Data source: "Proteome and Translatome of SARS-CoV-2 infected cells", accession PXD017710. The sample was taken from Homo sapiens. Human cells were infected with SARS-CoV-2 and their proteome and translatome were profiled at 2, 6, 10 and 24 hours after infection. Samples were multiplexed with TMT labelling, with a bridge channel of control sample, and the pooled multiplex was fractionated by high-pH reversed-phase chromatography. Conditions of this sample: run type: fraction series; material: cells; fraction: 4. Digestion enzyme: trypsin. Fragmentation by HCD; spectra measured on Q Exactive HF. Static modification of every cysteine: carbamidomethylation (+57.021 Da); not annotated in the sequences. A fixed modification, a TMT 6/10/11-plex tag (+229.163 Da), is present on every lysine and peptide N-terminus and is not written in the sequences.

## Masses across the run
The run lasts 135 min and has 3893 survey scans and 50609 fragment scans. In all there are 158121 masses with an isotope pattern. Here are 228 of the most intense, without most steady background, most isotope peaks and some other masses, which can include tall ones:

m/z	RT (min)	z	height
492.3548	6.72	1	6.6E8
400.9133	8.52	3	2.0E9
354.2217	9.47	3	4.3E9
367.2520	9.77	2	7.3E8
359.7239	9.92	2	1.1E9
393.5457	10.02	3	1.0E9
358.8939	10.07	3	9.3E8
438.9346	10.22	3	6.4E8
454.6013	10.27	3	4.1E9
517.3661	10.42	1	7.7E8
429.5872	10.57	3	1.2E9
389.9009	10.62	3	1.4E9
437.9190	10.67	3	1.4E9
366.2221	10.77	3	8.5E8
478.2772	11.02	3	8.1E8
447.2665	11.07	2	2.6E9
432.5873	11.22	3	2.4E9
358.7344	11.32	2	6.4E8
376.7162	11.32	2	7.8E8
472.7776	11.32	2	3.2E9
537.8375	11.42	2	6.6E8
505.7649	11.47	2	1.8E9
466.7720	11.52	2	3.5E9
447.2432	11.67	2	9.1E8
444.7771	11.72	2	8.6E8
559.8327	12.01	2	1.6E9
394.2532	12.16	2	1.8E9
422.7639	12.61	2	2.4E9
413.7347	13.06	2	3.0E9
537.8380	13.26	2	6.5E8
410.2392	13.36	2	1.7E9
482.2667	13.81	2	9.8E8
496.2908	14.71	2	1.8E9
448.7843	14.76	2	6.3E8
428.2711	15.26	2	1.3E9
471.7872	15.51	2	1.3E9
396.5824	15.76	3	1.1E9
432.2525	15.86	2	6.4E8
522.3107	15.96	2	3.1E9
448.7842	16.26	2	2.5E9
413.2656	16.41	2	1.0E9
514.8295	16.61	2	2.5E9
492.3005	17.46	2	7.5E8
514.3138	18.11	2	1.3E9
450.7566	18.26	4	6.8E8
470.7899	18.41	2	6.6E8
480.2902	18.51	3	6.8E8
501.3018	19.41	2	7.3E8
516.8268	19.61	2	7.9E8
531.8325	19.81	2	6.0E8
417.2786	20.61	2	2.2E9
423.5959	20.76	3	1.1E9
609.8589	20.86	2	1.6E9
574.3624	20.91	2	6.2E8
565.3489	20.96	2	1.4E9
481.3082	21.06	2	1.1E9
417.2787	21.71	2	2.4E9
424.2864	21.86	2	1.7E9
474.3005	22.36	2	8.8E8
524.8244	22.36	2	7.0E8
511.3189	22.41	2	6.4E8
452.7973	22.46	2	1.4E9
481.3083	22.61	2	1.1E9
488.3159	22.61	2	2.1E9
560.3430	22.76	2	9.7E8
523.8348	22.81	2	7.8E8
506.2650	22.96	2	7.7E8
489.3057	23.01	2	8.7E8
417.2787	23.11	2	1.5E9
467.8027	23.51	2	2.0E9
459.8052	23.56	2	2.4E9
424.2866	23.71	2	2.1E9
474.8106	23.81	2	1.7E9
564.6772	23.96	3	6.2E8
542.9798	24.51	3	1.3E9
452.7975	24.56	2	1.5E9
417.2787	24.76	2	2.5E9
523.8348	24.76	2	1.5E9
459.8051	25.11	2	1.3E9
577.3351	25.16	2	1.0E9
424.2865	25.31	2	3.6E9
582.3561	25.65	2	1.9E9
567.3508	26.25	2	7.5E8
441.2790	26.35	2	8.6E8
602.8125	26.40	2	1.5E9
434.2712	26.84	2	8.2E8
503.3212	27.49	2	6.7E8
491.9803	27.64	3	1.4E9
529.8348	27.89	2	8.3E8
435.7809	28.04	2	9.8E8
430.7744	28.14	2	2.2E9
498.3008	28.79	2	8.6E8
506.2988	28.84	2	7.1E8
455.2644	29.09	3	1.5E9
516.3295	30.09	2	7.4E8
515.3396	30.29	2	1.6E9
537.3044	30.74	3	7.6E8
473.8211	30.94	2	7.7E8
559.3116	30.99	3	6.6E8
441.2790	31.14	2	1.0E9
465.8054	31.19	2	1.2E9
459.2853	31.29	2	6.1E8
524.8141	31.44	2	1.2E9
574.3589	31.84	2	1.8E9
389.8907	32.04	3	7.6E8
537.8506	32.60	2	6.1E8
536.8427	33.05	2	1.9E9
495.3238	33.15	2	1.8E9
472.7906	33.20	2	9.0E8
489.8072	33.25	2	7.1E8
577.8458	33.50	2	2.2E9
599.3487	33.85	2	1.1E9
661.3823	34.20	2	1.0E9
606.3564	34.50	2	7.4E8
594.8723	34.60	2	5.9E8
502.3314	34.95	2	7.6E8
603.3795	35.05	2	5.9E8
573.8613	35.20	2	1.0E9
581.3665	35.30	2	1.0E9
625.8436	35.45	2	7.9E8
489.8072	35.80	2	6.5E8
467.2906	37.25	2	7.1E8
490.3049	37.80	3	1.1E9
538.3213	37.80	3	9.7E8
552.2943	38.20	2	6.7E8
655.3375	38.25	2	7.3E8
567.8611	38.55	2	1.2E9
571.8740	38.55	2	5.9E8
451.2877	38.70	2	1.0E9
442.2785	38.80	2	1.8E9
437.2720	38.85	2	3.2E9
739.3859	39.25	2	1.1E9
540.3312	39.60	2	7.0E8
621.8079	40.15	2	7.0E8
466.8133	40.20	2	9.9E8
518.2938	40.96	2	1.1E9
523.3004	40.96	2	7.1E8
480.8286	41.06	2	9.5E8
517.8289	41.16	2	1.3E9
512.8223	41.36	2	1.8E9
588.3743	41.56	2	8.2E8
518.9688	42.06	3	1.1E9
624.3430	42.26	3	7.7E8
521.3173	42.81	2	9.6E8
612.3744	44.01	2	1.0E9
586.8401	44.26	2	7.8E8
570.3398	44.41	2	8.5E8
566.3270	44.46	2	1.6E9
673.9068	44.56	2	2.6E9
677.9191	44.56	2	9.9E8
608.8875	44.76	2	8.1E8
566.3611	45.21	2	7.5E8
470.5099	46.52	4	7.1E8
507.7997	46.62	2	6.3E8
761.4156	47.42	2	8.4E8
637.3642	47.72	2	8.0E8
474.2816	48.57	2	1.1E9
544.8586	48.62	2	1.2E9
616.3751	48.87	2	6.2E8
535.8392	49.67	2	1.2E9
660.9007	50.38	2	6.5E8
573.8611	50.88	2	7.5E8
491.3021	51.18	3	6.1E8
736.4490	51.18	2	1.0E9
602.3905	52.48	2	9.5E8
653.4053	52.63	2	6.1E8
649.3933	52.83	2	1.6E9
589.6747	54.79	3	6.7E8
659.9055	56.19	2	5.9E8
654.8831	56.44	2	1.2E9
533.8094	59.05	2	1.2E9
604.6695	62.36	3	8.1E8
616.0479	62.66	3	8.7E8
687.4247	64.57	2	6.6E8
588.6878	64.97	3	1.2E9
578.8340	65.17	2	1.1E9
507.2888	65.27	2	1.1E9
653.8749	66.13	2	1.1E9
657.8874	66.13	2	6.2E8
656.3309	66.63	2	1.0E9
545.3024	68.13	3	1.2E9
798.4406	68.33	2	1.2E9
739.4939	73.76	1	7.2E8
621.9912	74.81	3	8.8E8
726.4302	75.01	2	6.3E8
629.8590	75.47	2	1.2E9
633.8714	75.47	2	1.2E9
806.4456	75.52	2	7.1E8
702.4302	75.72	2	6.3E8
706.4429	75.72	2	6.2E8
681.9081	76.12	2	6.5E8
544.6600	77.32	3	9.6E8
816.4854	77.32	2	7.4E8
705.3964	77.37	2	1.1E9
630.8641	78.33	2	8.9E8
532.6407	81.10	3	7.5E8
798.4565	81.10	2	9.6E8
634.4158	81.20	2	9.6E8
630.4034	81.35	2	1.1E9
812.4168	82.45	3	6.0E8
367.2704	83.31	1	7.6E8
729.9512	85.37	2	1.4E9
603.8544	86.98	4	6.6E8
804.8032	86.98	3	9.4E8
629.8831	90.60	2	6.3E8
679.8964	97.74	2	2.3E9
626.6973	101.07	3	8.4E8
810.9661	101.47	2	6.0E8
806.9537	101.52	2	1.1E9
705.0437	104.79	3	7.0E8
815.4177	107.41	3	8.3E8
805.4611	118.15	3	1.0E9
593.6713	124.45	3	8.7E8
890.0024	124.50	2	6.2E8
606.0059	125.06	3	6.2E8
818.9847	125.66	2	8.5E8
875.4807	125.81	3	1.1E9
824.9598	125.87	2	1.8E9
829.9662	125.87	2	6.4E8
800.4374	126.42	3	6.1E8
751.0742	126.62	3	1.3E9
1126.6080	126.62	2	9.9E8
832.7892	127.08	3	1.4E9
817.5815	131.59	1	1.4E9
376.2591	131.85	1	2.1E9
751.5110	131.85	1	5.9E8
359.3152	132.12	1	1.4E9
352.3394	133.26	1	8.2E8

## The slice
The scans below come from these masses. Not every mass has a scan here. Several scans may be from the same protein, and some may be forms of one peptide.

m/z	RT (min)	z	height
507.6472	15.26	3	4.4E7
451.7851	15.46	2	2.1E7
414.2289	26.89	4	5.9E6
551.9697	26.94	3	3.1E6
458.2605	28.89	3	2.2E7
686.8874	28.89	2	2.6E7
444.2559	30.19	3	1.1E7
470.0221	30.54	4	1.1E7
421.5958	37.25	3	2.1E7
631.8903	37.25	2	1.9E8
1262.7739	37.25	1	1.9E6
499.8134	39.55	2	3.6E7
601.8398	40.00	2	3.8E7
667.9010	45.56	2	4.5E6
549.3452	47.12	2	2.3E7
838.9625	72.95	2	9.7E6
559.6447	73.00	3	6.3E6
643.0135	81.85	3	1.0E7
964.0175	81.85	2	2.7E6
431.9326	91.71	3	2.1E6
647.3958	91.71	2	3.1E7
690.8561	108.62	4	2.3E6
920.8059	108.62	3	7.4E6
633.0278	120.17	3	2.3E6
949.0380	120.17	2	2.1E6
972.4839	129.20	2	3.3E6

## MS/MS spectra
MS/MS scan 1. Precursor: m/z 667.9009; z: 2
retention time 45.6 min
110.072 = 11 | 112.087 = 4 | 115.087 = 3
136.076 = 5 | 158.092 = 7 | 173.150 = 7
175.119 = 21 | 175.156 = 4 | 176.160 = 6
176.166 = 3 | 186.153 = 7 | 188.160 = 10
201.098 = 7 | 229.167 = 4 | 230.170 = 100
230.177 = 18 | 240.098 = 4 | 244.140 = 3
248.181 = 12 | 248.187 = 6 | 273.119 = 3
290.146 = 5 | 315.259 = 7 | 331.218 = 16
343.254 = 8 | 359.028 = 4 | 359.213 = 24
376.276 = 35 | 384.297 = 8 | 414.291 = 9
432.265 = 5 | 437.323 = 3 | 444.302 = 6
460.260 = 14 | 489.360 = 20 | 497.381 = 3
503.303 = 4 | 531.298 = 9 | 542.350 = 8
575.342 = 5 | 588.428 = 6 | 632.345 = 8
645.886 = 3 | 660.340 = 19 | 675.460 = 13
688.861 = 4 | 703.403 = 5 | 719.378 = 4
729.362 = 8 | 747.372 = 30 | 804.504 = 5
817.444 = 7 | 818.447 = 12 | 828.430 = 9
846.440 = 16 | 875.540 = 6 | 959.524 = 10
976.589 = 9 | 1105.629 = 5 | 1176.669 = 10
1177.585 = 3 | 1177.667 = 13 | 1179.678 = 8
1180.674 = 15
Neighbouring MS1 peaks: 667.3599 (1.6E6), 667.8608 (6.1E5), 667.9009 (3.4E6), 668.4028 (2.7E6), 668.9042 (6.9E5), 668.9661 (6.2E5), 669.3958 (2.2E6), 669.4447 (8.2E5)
What each peak is: 376.28 y1 +K, 489.36 y2 +L, 588.43 y3 +V, 675.46 y4 +S, 804.50 y5 +E, 875.54 y6 +A, 976.59 y7 +T, 359.21 b1 +E, 460.26 b2 +T, 531.30 b3 +A, 660.34 b4 +E, 747.37 b5 +S, 846.44 b6 +V, 959.52 b7 +L, 729.36 b5-H2O, 828.43 b6-H2O, 331.22 a1, 432.27 a2, 503.30 a3, 632.35 a4, 719.38 a5, 818.45 a6, 230.17 cleaved tag
Best match: ETAESVLK [confident]
Source protein: Heat shock 70 kDa protein 4 (HSPA4, P34932)

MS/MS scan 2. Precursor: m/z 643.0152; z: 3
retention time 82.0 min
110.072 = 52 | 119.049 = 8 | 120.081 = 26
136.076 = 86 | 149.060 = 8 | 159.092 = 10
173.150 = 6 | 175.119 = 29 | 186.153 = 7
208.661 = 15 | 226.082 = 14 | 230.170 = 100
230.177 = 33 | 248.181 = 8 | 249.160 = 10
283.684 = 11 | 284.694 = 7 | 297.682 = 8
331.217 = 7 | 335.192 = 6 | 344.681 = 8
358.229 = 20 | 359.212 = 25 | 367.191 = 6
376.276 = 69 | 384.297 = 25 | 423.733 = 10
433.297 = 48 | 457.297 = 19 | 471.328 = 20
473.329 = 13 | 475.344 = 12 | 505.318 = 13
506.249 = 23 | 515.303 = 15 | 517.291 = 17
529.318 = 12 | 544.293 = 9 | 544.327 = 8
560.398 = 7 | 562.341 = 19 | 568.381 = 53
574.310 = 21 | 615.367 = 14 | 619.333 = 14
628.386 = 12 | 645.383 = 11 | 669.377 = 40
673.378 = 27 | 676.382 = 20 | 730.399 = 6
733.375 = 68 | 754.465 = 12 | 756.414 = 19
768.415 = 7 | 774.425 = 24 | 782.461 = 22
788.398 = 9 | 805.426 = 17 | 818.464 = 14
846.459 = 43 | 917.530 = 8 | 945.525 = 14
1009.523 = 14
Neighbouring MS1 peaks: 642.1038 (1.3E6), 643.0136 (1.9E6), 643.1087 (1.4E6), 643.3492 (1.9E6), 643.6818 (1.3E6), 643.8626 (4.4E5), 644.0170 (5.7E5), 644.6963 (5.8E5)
What each peak is: 376.28 y1 +K, 433.30 y2 +G, 562.34 y3 +E, 676.38 y4 +N, 805.43 y5 +E, 359.21 b1 +E, 506.25 b2 +M[Oxidation], 619.33 b3 +L, 733.38 b4 +N, 846.46 b5 +L, 1009.52 b6 +Y, 544.33 y3-H2O, 788.40 y5-NH3, 669.38 b4-CH4SO, 782.46 b5-CH4SO, 945.53 b6-CH4SO, 331.22 a1, 818.46 a5, 136.08 Y immonium, 230.17 cleaved tag
Best match: EM[Oxidation]LNLYIENEGK [confident]
Source protein: Heat shock 70 kDa protein 4 (HSPA4, P34932)

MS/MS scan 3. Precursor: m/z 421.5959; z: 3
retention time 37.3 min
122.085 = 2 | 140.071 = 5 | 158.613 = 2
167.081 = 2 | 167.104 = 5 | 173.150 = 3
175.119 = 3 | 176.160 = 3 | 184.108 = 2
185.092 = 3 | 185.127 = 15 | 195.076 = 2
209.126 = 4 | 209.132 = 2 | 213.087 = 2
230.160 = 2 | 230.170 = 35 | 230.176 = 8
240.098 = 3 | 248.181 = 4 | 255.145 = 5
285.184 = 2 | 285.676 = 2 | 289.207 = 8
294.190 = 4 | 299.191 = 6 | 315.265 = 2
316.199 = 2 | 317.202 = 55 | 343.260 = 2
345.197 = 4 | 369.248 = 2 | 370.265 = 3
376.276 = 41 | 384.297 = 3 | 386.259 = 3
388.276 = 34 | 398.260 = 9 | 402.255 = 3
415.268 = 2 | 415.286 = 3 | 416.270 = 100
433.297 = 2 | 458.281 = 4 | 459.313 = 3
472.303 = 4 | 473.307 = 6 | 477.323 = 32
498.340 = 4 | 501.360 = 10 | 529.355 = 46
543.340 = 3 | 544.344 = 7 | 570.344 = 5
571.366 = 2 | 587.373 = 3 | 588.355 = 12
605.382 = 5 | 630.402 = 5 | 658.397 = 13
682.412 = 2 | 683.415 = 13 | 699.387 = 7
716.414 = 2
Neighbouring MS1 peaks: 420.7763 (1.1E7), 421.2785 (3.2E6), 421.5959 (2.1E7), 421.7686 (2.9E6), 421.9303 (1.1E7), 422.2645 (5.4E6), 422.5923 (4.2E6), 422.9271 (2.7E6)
What each peak is: 376.28 y1 +K, 477.32 y2 +T, 605.38 y3 +Q, 316.20 y6^3+ +VLE, 317.20 b1 +S, 416.27 b2 +V, 529.36 b3 +L, 658.40 b4 +E, 459.31 y2-H2O, 230.16 y2-H2O^2+, 587.37 y3-H2O, 588.36 y3-NH3, 294.19 y3-H2O^2+, 716.41 y4-H2O, 398.26 b2-H2O, 289.21 a1, 388.28 a2, 501.36 a3, 630.40 a4, 230.17 cleaved tag
Best match: SVLEQTK [confident]
Source protein: Heat shock 70 kDa protein 4 (HSPA4, P34932)

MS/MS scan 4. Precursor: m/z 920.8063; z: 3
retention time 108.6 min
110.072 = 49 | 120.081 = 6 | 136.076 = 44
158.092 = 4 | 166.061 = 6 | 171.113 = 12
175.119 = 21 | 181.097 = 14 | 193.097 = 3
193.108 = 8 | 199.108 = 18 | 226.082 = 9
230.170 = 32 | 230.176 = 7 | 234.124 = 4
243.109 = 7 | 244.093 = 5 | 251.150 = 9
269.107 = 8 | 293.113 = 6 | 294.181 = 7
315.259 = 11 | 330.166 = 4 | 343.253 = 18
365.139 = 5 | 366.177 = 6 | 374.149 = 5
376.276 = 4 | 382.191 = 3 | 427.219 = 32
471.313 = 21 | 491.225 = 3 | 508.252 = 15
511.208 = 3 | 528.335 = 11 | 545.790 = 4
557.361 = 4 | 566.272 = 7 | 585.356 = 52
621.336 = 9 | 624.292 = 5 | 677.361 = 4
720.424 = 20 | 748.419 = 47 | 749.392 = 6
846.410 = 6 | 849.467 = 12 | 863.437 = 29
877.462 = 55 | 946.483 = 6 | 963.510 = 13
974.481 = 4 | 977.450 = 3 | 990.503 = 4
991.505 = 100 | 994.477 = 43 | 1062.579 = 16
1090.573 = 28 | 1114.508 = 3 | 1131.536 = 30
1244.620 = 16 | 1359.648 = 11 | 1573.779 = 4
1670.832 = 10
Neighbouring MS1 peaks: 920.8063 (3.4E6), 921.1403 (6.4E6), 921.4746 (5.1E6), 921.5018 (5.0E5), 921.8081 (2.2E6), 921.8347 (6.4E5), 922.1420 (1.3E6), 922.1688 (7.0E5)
What each peak is: 175.12 y1 +R, 508.25 y4 +GFE, 621.34 y5 +I, 749.39 y6 +Q, 863.44 y7 +N, 994.48 y8 +M, 1131.54 y9 +H, 566.27 y9^2+, 1244.62 y10 +I, 1359.65 y11 +D, 1573.78 y13 +TI, 1670.83 y14 +P, 343.25 b1 +I, 471.31 b2 +Q, 528.34 b3 +G, 585.36 b4 +G, 748.42 b5 +Y, 877.46 b6 +E, 991.51 b7 +N, 1090.57 b8 +V, 158.09 y1-NH3, 491.23 y4-NH3, 846.41 y7-NH3, 977.45 y8-NH3, 1114.51 y9-NH3, 974.48 b7-NH3, 315.26 a1, 557.36 a4, 720.42 a5, 849.47 a6, 963.51 a7, 1062.58 a8, 171.11 int(IG), 181.10 int(PT-H2O), 199.11 int(PT), 226.08 int(EN-H2O), 243.11 int(NQ), 244.09 int(EN), 251.15 int(IH), 269.11 int(HM), 293.11 int(YE), 330.17 int(TID), 366.18 int(DIH), 374.15 int(MNQ), 382.19 int(IHM), 427.22 int(PTID), 511.21 int(HMNQ), 677.36 int(PTIDIH), 110.07 H immonium, 120.08 F immonium, 136.08 Y immonium, 230.17 cleaved tag
Best match: IQGGYENVPTIDIHMNQIGFER [confident]
Source protein: Procollagen-lysine,2-oxoglutarate 5-dioxygenase 1 (PLOD1, Q02809)

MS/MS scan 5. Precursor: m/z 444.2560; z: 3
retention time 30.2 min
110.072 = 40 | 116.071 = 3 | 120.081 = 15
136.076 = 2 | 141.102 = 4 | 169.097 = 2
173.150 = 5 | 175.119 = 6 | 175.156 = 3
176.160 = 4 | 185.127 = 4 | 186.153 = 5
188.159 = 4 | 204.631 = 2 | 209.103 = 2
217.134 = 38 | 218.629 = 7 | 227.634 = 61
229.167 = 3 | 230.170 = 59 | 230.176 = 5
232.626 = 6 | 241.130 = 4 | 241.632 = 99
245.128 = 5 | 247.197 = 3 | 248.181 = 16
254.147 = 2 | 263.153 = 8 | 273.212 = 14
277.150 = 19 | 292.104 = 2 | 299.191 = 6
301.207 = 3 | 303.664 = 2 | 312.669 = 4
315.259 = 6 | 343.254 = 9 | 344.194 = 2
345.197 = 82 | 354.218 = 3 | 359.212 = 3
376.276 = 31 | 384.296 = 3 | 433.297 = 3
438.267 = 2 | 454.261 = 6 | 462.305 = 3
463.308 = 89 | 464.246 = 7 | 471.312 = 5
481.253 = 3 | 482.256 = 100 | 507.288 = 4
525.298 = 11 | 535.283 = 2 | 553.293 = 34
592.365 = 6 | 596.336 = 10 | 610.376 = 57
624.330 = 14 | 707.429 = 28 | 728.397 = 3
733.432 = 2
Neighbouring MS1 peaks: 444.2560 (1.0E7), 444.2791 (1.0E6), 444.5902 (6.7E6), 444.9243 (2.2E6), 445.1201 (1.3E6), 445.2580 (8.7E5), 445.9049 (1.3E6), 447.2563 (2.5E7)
What each peak is: 376.28 y1 +K, 463.31 y2 +S, 610.38 y3 +F, 707.43 y4 +P, 354.22 y4^2+, 345.20 b1 +N[Deamidated], 482.26 b2 +H, 241.63 b2^2+, 553.29 b3 +A, 277.15 b3^2+, 624.33 b4 +A, 312.67 b4^2+, 592.37 y3-H2O, 464.25 b2-H2O, 232.63 b2-H2O^2+, 535.28 b3-H2O, 303.66 b4-H2O^2+, 454.26 a2, 525.30 a3, 596.34 a4, 141.10 int(AP-CO), 169.10 int(AP), 209.10 int(HA), 217.13 int(PF-CO), 245.13 int(PF), 110.07 H immonium, 120.08 F immonium, 230.17 cleaved tag
Best match: N[Deamidated]HAAPFSK [confident]
Source protein: Heat shock 70 kDa protein 4 (HSPA4, P34932) (or a close relative)

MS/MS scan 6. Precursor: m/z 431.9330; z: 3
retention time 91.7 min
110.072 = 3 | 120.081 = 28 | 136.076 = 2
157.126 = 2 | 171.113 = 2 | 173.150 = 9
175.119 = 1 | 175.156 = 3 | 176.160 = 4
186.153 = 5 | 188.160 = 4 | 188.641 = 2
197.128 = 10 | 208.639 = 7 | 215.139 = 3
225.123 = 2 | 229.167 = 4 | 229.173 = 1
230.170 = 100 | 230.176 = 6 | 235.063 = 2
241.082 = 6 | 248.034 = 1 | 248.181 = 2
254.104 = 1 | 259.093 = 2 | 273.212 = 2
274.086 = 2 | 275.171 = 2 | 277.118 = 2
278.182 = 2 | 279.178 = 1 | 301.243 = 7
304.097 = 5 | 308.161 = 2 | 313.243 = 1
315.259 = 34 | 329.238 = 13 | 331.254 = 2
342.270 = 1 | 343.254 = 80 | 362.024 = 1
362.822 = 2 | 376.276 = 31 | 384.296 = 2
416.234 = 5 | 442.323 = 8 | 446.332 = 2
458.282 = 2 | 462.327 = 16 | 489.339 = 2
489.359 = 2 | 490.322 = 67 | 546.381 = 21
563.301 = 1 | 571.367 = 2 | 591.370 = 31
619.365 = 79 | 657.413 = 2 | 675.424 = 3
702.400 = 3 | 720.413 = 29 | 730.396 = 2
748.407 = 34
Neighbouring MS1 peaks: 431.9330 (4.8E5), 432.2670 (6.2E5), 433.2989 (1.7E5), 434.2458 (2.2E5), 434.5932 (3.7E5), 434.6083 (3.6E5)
What each peak is: 376.28 y1 +K, 188.64 y1^2+, 546.38 y3 +LG, 675.42 y4 +E, 343.25 b1 +L, 490.32 b2 +F, 619.37 b3 +E, 748.41 b4 +E, 208.64 y2-NH3^2+, 657.41 y4-H2O, 730.40 b4-H2O, 315.26 a1, 462.33 a2, 591.37 a3, 720.41 a4, 171.11 int(LG), 241.08 int(EE-H2O), 259.09 int(EE), 277.12 int(FE), 120.08 F immonium, 230.17 cleaved tag
Best match: LFEELGK [fairly confident]
Source protein: Heat shock 70 kDa protein 4 (HSPA4, P34932) (or a close relative)

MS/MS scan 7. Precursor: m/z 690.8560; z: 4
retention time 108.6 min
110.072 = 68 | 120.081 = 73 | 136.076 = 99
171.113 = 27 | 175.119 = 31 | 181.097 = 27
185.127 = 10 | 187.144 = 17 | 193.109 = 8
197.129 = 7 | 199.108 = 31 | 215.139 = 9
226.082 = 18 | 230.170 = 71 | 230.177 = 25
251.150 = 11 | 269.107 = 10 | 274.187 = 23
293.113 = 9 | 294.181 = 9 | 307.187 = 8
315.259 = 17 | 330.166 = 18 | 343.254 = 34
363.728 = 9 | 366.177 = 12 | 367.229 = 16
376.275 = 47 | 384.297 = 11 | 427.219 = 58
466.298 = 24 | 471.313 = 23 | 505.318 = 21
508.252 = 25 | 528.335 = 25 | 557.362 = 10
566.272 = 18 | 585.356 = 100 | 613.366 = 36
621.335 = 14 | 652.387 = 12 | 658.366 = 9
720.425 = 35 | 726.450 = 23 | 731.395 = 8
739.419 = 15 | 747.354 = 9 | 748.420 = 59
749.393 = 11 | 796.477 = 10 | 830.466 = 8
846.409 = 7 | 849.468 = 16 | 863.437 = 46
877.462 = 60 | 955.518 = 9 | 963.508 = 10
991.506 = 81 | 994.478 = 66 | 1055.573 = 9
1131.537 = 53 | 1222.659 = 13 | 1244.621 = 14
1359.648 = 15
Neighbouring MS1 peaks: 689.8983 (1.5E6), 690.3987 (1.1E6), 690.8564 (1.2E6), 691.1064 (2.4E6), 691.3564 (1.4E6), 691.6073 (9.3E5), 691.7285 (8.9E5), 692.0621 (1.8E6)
The same neutral mass as scan 4, in a different charge state and at about the same time. The peaks in common include scan 4's y5, y6, y7, y8, y9, y9^2+, y10 and y11.
What each peak is: 175.12 y1 +R, 508.25 y4 +GFE, 621.34 y5 +I, 749.39 y6 +Q, 863.44 y7 +N, 994.48 y8 +M, 1131.54 y9 +H, 566.27 y9^2+, 1244.62 y10 +I, 1359.65 y11 +D, 343.25 b1 +I, 471.31 b2 +Q, 528.34 b3 +G, 585.36 b4 +G, 748.42 b5 +Y, 877.46 b6 +E, 991.51 b7 +N, 846.41 y7-NH3, 731.40 b5-NH3, 315.26 a1, 557.36 a4, 720.43 a5, 849.47 a6, 963.51 a7, 171.11 int(IG), 181.10 int(PT-H2O), 187.14 int(TI-CO), 197.13 int(VP), 199.11 int(PT), 215.14 int(TI), 251.15 int(IH), 269.11 int(HM), 293.11 int(YE), 330.17 int(TID), 366.18 int(DIH), 427.22 int(PTID), 110.07 H immonium, 120.08 F immonium, 136.08 Y immonium, 230.17 cleaved tag
Best match: IQGGYENVPTIDIHMNQIGFER [confident]
Source protein: Procollagen-lysine,2-oxoglutarate 5-dioxygenase 1 (PLOD1, Q02809)

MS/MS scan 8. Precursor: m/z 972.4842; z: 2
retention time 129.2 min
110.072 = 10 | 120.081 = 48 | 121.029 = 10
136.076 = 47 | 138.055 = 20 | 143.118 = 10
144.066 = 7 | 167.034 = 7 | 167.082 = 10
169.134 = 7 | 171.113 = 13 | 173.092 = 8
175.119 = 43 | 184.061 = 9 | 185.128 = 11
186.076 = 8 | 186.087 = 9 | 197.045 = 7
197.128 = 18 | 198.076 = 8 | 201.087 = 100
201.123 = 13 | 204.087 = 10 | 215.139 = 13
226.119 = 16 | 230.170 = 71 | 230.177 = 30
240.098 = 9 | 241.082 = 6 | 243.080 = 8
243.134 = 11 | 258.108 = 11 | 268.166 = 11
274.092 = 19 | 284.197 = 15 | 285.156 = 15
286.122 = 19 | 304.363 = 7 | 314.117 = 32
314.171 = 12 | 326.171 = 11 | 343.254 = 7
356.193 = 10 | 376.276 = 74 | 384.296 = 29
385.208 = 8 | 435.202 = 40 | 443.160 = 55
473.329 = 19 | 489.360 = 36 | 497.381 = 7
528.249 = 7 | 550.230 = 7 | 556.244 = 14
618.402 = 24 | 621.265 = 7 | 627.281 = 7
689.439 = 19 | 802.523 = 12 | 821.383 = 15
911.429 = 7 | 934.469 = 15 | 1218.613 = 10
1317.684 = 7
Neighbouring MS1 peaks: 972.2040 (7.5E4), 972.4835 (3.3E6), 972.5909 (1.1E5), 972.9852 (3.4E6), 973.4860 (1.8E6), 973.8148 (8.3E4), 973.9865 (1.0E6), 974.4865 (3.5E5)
What each peak is: no ion series assigned
Best match: unassigned

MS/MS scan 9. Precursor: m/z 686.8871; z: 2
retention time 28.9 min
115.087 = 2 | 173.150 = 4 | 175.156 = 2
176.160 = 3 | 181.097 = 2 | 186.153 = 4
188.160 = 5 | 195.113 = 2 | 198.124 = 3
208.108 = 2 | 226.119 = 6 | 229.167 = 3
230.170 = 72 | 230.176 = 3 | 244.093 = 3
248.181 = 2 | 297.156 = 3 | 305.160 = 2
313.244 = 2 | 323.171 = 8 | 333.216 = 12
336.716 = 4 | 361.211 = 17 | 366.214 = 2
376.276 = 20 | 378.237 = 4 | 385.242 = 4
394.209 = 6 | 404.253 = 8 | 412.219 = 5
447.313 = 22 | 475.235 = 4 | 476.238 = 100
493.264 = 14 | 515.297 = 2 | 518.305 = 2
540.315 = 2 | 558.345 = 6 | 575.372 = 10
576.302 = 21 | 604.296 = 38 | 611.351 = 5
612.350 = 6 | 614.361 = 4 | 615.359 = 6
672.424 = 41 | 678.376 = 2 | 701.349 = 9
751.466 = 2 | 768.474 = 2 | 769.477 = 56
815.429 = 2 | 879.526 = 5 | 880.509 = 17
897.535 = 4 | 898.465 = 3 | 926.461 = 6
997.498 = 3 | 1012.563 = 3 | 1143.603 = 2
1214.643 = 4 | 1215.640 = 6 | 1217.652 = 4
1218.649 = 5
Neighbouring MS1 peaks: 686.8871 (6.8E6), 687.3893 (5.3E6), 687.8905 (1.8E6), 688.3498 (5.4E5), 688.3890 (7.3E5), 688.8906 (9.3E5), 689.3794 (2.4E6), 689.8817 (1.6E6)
What each peak is: 376.28 y1 +K, 447.31 y2 +A, 575.37 y3 +Q, 672.42 y4 +P, 336.72 y4^2+, 769.48 y5 +P, 385.24 y5^2+, 897.54 y6 +Q, 1012.56 y7 +D, 361.21 b1 +M, 476.24 b2 +D, 604.30 b3 +Q, 701.35 b4 +P, 926.46 b6 +PQ, 997.50 b7 +A, 558.35 y3-NH3, 880.51 y6-NH3, 333.22 a1, 576.30 a3, 898.47 a6, 678.38 precursor-NH3^2+, 195.11 int(PP), 198.12 int(QP-CO), 226.12 int(QP), 244.09 int(DQ), 297.16 int(PQA), 323.17 int(QPP), 394.21 int(PPQA), 230.17 cleaved tag
Best match: MDQPPQAK [confident]
Source protein: Heat shock 70 kDa protein 4 (HSPA4, P34932)

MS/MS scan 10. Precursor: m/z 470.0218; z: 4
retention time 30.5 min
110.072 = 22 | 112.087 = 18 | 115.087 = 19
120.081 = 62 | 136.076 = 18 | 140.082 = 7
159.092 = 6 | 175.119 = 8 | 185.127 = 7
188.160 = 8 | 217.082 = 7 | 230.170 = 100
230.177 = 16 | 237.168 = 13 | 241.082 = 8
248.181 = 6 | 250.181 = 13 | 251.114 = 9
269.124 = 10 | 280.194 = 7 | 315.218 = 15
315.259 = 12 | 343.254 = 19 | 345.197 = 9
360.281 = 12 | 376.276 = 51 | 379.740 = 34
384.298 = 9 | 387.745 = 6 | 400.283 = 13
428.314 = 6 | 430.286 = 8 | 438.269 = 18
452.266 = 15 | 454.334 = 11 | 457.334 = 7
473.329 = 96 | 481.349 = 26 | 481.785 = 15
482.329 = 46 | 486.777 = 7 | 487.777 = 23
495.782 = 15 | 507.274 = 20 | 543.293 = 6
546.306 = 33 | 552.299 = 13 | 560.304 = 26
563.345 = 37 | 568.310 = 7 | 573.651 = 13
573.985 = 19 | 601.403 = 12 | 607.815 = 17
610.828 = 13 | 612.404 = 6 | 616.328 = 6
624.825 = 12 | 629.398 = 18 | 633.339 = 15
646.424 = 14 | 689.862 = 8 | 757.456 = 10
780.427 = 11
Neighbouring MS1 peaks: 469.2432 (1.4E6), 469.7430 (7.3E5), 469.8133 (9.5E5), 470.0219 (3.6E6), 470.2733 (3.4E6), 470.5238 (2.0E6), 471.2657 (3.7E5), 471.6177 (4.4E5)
What each peak is: 376.28 y1 +K, 473.33 y2 +P, 237.17 y2^2+, 315.22 y3^2+ +R, 379.74 y4^2+ +E, 487.78 y6^2+ +SE, 552.30 y7^2+ +E, 616.33 y8^2+ +Q, 689.86 y9^2+ +F, 343.25 b1 +I, 250.18 b2^2+ +R, 646.42 b3 +F, 387.75 b4^2+ +Q, 452.27 b5^2+ +E, 495.78 b6^2+ +S, 560.30 b7^2+ +E, 624.83 b8^2+ +E, 612.40 y3-NH3, 543.29 y7-H2O^2+, 607.82 y8-NH3^2+, 481.35 b2-H2O, 482.33 b2-NH3, 629.40 b3-NH3, 757.46 b4-NH3, 486.78 b6-H2O^2+, 315.26 a1, 217.08 int(ES), 112.09 R-NH3 immonium, 120.08 F immonium, 230.17 cleaved tag
Best match: IRFQESEERPK [confident]
Source protein: Heat shock 70 kDa protein 4 (HSPA4, P34932)

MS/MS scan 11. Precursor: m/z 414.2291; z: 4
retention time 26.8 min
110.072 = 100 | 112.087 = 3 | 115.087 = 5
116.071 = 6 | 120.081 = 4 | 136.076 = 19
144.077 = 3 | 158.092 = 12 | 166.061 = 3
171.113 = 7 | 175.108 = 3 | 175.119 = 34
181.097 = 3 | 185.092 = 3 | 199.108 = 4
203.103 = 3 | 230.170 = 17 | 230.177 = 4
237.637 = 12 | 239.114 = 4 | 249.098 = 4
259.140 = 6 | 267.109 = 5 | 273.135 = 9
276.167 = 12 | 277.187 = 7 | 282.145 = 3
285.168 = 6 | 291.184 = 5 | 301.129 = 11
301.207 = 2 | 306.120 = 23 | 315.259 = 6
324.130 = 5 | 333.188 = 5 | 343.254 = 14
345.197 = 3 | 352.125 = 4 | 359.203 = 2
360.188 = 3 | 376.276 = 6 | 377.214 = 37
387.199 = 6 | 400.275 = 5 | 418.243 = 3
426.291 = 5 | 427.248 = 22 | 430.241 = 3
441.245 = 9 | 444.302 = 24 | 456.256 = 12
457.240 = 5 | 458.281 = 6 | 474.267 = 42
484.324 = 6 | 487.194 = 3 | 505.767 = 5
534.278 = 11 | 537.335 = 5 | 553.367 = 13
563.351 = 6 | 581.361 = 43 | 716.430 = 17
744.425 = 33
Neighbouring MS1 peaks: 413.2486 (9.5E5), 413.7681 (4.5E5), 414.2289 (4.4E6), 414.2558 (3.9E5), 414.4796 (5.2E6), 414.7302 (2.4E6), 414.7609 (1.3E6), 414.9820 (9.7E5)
What each peak is: 175.12 y1 +R, 276.17 y2 +T, 377.21 y3 +T, 474.27 y4 +P, 237.64 y4^2+, 343.25 b1 +L, 444.30 b2 +T, 581.36 b3 +H, 291.18 b3^2+, 744.43 b4 +Y, 441.25 b5^2+ +H, 505.77 b6^2+ +E, 534.28 b7^2+ +G, 158.09 y1-NH3, 259.14 y2-NH3, 359.20 y3-H2O, 360.19 y3-NH3, 456.26 y4-H2O, 457.24 y4-NH3, 426.29 b2-H2O, 563.35 b3-H2O, 315.26 a1, 553.37 a3, 716.43 a4, 171.11 int(GL), 175.11 int(TT-CO), 181.10 int(PT-H2O), 185.09 int(TT-H2O), 199.11 int(PT), 203.10 int(TT), 239.11 int(TH), 249.10 int(HE-H2O), 267.11 int(HE), 273.14 int(HY-CO), 301.13 int(HY), 306.12 int(HEG-H2O), 324.13 int(HEG), 487.19 int(YHEG), 110.07 H immonium, 112.09 R-NH3 immonium, 136.08 Y immonium, 230.17 cleaved tag
Best match: LTHYHEGLPTTR [confident]
Source protein: Procollagen-lysine,2-oxoglutarate 5-dioxygenase 1 (PLOD1, Q02809)

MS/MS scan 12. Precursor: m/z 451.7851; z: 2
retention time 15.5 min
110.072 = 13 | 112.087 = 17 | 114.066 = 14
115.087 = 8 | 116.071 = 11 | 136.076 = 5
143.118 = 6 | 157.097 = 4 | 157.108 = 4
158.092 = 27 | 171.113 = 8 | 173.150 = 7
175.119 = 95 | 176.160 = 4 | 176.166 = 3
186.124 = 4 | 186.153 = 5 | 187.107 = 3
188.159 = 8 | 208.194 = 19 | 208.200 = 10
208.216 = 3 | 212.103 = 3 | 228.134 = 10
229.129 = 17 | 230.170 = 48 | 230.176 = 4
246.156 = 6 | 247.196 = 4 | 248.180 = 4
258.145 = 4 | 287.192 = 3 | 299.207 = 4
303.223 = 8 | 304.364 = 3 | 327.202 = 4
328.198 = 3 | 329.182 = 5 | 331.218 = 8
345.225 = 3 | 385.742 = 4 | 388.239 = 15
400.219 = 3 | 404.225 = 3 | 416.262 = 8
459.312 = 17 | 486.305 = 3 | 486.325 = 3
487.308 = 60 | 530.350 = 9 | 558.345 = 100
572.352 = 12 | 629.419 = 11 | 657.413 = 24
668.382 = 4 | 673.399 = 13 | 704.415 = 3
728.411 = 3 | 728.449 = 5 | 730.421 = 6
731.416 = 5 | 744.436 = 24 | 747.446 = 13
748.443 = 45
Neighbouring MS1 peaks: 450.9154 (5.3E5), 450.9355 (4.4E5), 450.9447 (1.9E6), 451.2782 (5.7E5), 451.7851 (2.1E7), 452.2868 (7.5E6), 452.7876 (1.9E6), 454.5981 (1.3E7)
What each peak is: 175.12 y1 +R, 246.16 y2 +A, 345.23 y3 +V, 416.26 y4 +A, 572.35 y6 +GV, 331.22 b1 +T, 388.24 b2 +G, 487.31 b3 +V, 558.35 b4 +A, 657.41 b5 +V, 728.45 b6 +A, 157.11 y1-H2O, 158.09 y1-NH3, 229.13 y2-NH3, 328.20 y3-NH3, 303.22 a1, 459.31 a3, 530.35 a4, 629.42 a5, 143.12 int(VA-CO), 157.10 int(GV), 171.11 int(VA), 228.13 int(GVA), 327.20 int(GVAV), 112.09 R-NH3 immonium, 230.17 cleaved tag
Best match: TGVAVAR [confident]
Source protein: Nuclear pore membrane glycoprotein 210 (NUP210, Q8TEM1)

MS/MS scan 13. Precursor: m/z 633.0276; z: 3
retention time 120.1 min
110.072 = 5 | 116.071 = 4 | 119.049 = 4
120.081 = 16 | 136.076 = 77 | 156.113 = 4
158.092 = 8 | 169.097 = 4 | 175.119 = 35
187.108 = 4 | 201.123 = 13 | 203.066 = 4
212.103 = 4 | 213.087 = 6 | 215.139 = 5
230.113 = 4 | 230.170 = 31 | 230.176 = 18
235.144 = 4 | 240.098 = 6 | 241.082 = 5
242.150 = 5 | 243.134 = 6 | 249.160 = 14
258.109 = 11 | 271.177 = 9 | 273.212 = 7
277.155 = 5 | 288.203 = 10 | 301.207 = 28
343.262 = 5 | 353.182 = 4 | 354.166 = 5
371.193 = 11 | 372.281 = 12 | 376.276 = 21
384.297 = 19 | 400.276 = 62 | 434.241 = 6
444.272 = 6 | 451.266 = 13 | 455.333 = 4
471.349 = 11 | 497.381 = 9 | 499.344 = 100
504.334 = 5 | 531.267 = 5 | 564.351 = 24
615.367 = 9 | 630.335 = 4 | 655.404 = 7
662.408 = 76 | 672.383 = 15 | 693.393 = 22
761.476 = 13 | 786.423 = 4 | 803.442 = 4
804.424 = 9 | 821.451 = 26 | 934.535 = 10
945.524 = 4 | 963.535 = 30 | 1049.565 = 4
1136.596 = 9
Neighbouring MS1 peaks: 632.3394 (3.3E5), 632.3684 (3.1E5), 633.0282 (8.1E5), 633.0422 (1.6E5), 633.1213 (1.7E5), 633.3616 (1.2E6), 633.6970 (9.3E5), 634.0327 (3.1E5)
What each peak is: 175.12 y1 +R, 288.20 y2 +I, 451.27 y3 +Y, 564.35 y4 +L, 693.39 y5 +E, 821.45 y6 +Q, 934.54 y7 +I, 1049.57 y8 +D, 1136.60 y9 +S, 301.21 b1 +A, 400.28 b2 +V, 499.34 b3 +V, 662.41 b4 +Y, 761.48 b5 +V, 963.54 b7 +SD, 158.09 y1-NH3, 271.18 y2-NH3, 434.24 y3-NH3, 803.44 y6-H2O, 804.42 y6-NH3, 945.52 b7-H2O, 273.21 a1, 372.28 a2, 471.35 a3, 169.10 int(VS-H2O), 187.11 int(VS), 203.07 int(SD), 215.14 int(EL-CO), 230.11 int(QE-CO), 240.10 int(QE-H2O), 242.15 int(IQ), 243.13 int(EL), 249.16 int(LY-CO), 258.11 int(QE), 277.16 int(LY), 353.18 int(IQE-H2O), 371.19 int(IQE), 136.08 Y immonium, 230.17 cleaved tag
Best match: AVVYVSDIQELYIR [confident]
Source protein: Nuclear pore membrane glycoprotein 210 (NUP210, Q8TEM1)

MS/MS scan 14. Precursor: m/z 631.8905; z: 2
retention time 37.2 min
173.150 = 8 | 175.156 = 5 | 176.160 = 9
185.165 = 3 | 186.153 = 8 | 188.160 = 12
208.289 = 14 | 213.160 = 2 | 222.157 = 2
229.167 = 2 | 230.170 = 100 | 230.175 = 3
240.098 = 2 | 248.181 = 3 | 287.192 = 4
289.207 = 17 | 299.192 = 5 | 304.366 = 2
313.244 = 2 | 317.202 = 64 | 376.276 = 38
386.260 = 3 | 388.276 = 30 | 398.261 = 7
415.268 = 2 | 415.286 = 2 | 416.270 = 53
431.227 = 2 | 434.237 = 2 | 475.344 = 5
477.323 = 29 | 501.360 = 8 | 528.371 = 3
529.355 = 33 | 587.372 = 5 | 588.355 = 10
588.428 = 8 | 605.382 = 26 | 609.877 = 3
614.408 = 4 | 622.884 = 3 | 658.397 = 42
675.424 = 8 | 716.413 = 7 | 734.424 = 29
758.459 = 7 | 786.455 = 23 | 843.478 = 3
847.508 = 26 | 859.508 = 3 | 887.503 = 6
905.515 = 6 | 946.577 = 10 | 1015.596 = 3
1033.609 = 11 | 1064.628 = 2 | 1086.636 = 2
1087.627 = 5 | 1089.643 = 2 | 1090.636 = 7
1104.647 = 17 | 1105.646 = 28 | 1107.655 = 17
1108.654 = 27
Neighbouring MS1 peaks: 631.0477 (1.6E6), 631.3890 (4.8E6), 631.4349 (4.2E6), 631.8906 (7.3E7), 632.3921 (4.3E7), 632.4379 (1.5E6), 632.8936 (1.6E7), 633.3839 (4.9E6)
The same neutral mass as scan 3, in a different charge state and at about the same time. Shared peaks include that scan's b1, b2, b3, b4, y1, y2 and y3.
What each peak is: 376.28 y1 +K, 477.32 y2 +T, 605.38 y3 +Q, 734.42 y4 +E, 847.51 y5 +L, 946.58 y6 +V, 317.20 b1 +S, 416.27 b2 +V, 529.36 b3 +L, 658.40 b4 +E, 786.46 b5 +Q, 887.50 b6 +T, 587.37 y3-H2O, 588.36 y3-NH3, 716.41 y4-H2O, 398.26 b2-H2O, 289.21 a1, 388.28 a2, 501.36 a3, 758.46 a5, 859.51 a6, 622.88 precursor-H2O^2+, 185.17 int(VL-CO), 213.16 int(VL), 230.17 cleaved tag
Best match: SVLEQTK [confident]
Source protein: Heat shock 70 kDa protein 4 (HSPA4, P34932)

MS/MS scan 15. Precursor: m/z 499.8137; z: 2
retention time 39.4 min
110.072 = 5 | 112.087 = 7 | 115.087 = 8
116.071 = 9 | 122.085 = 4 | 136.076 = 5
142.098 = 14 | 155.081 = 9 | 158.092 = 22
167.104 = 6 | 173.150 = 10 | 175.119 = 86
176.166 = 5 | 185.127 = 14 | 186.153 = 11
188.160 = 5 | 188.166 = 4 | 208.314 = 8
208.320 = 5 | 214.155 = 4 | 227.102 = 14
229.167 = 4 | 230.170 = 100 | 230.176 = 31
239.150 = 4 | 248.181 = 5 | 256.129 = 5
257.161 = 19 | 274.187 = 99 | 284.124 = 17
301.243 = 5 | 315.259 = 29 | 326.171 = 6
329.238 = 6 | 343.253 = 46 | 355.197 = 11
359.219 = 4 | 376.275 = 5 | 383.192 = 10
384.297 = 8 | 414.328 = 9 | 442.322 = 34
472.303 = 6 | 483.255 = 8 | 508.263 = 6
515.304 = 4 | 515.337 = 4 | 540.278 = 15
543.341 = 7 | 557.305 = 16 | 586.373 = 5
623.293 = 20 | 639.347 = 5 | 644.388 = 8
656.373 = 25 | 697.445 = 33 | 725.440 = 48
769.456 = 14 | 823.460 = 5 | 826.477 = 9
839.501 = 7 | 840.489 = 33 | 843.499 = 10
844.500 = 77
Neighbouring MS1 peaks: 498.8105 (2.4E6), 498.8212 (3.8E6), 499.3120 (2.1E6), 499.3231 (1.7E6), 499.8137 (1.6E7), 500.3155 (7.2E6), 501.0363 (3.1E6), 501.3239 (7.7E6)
What each peak is: 175.12 y1 +R, 274.19 y2 +V, 557.31 y5 +GPE, 656.37 y6 +V, 343.25 b1 +L, 442.32 b2 +V, 725.44 b5 +GPE, 158.09 y1-NH3, 257.16 y2-NH3, 483.26 y4-NH3, 540.28 y5-NH3, 639.35 y6-NH3, 315.26 a1, 414.33 a2, 697.45 a5, 155.08 int(GP), 227.10 int(PE), 284.12 int(GPE), 326.17 int(PEV), 383.19 int(VGPE), 112.09 R-NH3 immonium, 230.17 cleaved tag
Best match: LVGPEVR [leaning]
Source protein: Procollagen-lysine,2-oxoglutarate 5-dioxygenase 1 (PLOD1, Q02809) (or a close relative), if the peptide is right

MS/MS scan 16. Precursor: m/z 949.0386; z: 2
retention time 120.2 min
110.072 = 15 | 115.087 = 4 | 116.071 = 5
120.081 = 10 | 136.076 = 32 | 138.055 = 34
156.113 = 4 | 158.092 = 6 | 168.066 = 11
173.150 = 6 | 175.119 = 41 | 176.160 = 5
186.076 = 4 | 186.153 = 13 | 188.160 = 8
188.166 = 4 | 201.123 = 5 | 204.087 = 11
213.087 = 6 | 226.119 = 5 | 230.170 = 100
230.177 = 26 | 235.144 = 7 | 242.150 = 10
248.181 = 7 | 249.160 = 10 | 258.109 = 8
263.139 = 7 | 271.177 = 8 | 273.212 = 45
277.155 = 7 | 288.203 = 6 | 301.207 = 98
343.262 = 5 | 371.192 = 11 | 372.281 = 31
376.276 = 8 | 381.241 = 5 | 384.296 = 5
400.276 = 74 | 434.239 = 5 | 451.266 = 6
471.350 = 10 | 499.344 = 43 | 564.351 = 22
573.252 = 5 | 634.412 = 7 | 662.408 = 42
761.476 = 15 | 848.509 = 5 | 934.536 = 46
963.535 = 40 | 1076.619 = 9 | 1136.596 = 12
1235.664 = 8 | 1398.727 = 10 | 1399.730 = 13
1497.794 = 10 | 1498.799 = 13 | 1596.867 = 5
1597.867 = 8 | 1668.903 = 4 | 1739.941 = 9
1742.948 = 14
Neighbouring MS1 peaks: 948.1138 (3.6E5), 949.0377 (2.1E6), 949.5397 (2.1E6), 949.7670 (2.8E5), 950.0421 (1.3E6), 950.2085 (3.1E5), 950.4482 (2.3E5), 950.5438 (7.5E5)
The same neutral mass as scan 13, at another charge and at about the same time. Recurring here: scan 13's b5, b7, y1, y2, y3, y4, y7 and y9.
What each peak is: 175.12 y1 +R, 288.20 y2 +I, 451.27 y3 +Y, 564.35 y4 +L, 934.54 y7 +IQE, 1136.60 y9 +SD, 1235.66 y10 +V, 1398.73 y11 +Y, 1497.79 y12 +V, 1596.87 y13 +V, 301.21 b1 +A, 400.28 b2 +V, 499.34 b3 +V, 662.41 b4 +Y, 761.48 b5 +V, 848.51 b6 +S, 963.54 b7 +D, 1076.62 b8 +I, 158.09 y1-NH3, 271.18 y2-NH3, 434.24 y3-NH3, 273.21 a1, 372.28 a2, 471.35 a3, 634.41 a4, 235.14 int(VY-CO), 242.15 int(IQ), 249.16 int(LY-CO), 258.11 int(QE), 263.14 int(VY), 277.16 int(LY), 371.19 int(IQE), 136.08 Y immonium, 230.17 cleaved tag, 1399.73 y11 isotope, 1498.80 y12 isotope, 1597.87 y13 isotope
Best match: AVVYVSDIQELYIR [confident]
Source protein: Nuclear pore membrane glycoprotein 210 (NUP210, Q8TEM1)

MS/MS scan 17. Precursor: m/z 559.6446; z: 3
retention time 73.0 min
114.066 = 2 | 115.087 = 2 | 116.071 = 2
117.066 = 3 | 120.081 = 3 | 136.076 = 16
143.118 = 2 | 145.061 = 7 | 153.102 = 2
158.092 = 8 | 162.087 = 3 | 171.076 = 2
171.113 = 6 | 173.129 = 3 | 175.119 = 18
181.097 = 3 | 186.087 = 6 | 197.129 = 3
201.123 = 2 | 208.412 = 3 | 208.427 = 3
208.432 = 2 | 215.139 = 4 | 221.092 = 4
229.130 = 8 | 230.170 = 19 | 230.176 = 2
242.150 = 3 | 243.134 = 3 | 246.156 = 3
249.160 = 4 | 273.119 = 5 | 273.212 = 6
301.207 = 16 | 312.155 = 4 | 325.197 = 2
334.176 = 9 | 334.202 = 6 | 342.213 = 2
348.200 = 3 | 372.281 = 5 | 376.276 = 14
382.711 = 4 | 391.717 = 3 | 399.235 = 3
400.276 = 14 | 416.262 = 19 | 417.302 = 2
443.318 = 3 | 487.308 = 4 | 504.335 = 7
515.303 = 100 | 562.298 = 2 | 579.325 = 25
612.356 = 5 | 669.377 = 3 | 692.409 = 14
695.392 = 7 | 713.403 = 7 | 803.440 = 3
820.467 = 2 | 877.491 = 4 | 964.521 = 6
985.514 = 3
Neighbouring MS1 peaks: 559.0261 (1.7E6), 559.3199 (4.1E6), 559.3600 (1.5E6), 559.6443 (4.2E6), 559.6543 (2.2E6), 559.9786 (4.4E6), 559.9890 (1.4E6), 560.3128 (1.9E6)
What each peak is: 175.12 y1 +R, 246.16 y2 +A, 416.26 y4 +GL, 579.33 y5 +Y, 692.41 y6 +L, 820.47 y7 +Q, 877.49 y8 +G, 964.52 y9 +S, 301.21 b1 +A, 400.28 b2 +V, 515.30 b3 +D, 612.36 b4 +P, 713.40 b5 +T, 985.51 b8 +SGQ, 158.09 y1-NH3, 229.13 y2-NH3, 342.21 y3-NH3, 399.24 y4-NH3, 562.30 y5-NH3, 803.44 y7-NH3, 695.39 b5-H2O, 273.21 a1, 372.28 a2, 487.31 a3, 117.07 int(SG-CO), 143.12 int(GL-CO), 145.06 int(SG), 171.11 int(GL), 186.09 int(GQ), 221.09 int(YG), 242.15 int(QL), 273.12 int(SGQ), 312.16 int(VDP), 334.18 int(LYG), 136.08 Y immonium, 230.17 cleaved tag
Best match: AVDPTSGQLYGLAR [confident]
Source protein: Nuclear pore membrane glycoprotein 210 (NUP210, Q8TEM1)

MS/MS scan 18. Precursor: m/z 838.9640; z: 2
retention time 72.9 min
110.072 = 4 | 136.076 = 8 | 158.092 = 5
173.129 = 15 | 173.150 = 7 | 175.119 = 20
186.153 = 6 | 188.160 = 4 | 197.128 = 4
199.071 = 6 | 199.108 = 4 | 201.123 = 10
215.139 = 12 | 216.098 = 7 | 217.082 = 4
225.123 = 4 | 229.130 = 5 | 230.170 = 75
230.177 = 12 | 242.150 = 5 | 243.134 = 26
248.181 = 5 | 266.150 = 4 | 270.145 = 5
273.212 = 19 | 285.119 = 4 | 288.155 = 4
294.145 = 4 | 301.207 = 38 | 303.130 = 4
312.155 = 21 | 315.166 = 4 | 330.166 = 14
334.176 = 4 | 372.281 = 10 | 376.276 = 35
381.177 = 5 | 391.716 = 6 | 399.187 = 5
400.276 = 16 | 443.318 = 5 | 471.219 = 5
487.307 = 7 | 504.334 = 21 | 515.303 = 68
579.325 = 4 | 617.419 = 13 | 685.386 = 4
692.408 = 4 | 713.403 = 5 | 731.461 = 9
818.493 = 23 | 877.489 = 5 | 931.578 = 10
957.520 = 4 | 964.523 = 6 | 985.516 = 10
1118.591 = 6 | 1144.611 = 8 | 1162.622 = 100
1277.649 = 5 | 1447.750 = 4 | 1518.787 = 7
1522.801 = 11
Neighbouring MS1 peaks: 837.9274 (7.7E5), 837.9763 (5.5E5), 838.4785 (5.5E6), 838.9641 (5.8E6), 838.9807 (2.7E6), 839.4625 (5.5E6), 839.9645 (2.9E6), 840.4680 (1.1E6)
The same neutral mass as scan 17, in a different charge state and at about the same time. Shared peaks include that scan's b3, b5, b8, y1, y5, y6, y8 and y9.
What each peak is: 175.12 y1 +R, 579.33 y5, 692.41 y6 +L, 877.49 y8 +GQ, 964.52 y9 +S, 1162.62 y11 +PT, 1277.65 y12 +D, 301.21 b1 +A, 400.28 b2 +V, 515.30 b3 +D, 713.40 b5 +PT, 985.52 b8 +SGQ, 158.09 y1-NH3, 229.13 y2-NH3, 1144.61 y11-H2O, 273.21 a1, 372.28 a2, 487.31 a3, 957.52 a8, 199.11 int(PT), 242.15 int(QL), 312.16 int(VDP), 334.18 int(LYG), 471.22 int(PTSGQ), 136.08 Y immonium, 230.17 cleaved tag
Best match: AVDPTSGQLYGLAR [confident]
Source protein: Nuclear pore membrane glycoprotein 210 (NUP210, Q8TEM1)

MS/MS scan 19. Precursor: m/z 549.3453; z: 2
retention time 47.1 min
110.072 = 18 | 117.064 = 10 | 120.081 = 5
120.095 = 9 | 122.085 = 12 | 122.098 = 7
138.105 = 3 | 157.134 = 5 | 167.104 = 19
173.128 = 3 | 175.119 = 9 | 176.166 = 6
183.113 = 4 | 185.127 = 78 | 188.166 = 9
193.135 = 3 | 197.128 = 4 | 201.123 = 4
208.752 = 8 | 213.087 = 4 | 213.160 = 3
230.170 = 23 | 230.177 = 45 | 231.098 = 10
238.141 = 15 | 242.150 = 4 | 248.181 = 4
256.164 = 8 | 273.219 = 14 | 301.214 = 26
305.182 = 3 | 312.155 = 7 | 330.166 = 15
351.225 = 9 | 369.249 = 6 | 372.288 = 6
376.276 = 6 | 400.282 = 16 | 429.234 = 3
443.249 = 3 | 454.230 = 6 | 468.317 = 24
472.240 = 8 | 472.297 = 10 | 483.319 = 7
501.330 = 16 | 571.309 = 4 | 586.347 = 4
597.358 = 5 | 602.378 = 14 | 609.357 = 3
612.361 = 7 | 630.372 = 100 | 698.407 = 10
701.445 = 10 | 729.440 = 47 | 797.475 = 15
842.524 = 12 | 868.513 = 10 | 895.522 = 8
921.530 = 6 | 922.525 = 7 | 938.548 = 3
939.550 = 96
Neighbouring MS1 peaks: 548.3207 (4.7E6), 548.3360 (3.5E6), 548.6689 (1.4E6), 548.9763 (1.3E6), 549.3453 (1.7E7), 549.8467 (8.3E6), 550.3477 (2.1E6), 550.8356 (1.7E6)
What each peak is: no ion series assigned
Best match: no reliable match

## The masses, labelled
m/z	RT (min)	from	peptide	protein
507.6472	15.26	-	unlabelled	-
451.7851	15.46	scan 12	TGVAVAR	NUP210
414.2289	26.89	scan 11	LTHYHEGLPTTR	PLOD1
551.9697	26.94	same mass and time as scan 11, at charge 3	LTHYHEGLPTTR	PLOD1
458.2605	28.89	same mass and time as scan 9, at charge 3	MDQPPQAK	HSPA4
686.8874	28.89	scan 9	MDQPPQAK	HSPA4
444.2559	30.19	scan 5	N[Deamidated]HAAPFSK	HSPA4 (or a close relative)
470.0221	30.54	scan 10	IRFQESEERPK	HSPA4
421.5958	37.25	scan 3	SVLEQTK	HSPA4
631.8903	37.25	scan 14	SVLEQTK	HSPA4
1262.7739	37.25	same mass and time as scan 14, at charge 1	SVLEQTK	HSPA4
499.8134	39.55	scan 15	LVGPEVR (uncertain)	PLOD1 (or a close relative), if the peptide is right
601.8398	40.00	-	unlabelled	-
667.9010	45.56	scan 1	ETAESVLK	HSPA4
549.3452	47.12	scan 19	unlabelled	-
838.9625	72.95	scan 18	AVDPTSGQLYGLAR	NUP210
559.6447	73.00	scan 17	AVDPTSGQLYGLAR	NUP210
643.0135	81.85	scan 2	EM[Oxidation]LNLYIENEGK	HSPA4
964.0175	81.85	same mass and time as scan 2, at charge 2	EM[Oxidation]LNLYIENEGK	HSPA4
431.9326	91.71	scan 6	LFEELGK	HSPA4 (or a close relative)
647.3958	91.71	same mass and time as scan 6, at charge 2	LFEELGK	HSPA4 (or a close relative)
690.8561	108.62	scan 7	IQGGYENVPTIDIHMNQIGFER	PLOD1
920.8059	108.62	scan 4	IQGGYENVPTIDIHMNQIGFER	PLOD1
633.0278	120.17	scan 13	AVVYVSDIQELYIR	NUP210
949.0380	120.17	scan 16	AVVYVSDIQELYIR	NUP210
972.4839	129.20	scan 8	unlabelled	-

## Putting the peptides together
- Scans 1, 2, 3, 5, 6, 9, 10 and 14: 7 peptides of Heat shock 70 kDa protein 4 (HSPA4, P34932). These scans cover residues 127-134, 323-329, 423-430, 561-568, 592-603 and 687-704 of its 840 residues. 2 of the peptides could also come from a close relative.
- Scans 4, 7 and 11: 2 peptides of Procollagen-lysine,2-oxoglutarate 5-dioxygenase 1 (PLOD1, Q02809). These scans cover residues 589-610 and 704-715 of its 727 residues. Scan 15 may belong here too.
- Scans 12, 13, 16, 17 and 18: 3 peptides of Nuclear pore membrane glycoprotein 210 (NUP210, Q8TEM1). These scans cover residues 971-984, 1259-1272 and 1522-1528 of its 1887 residues.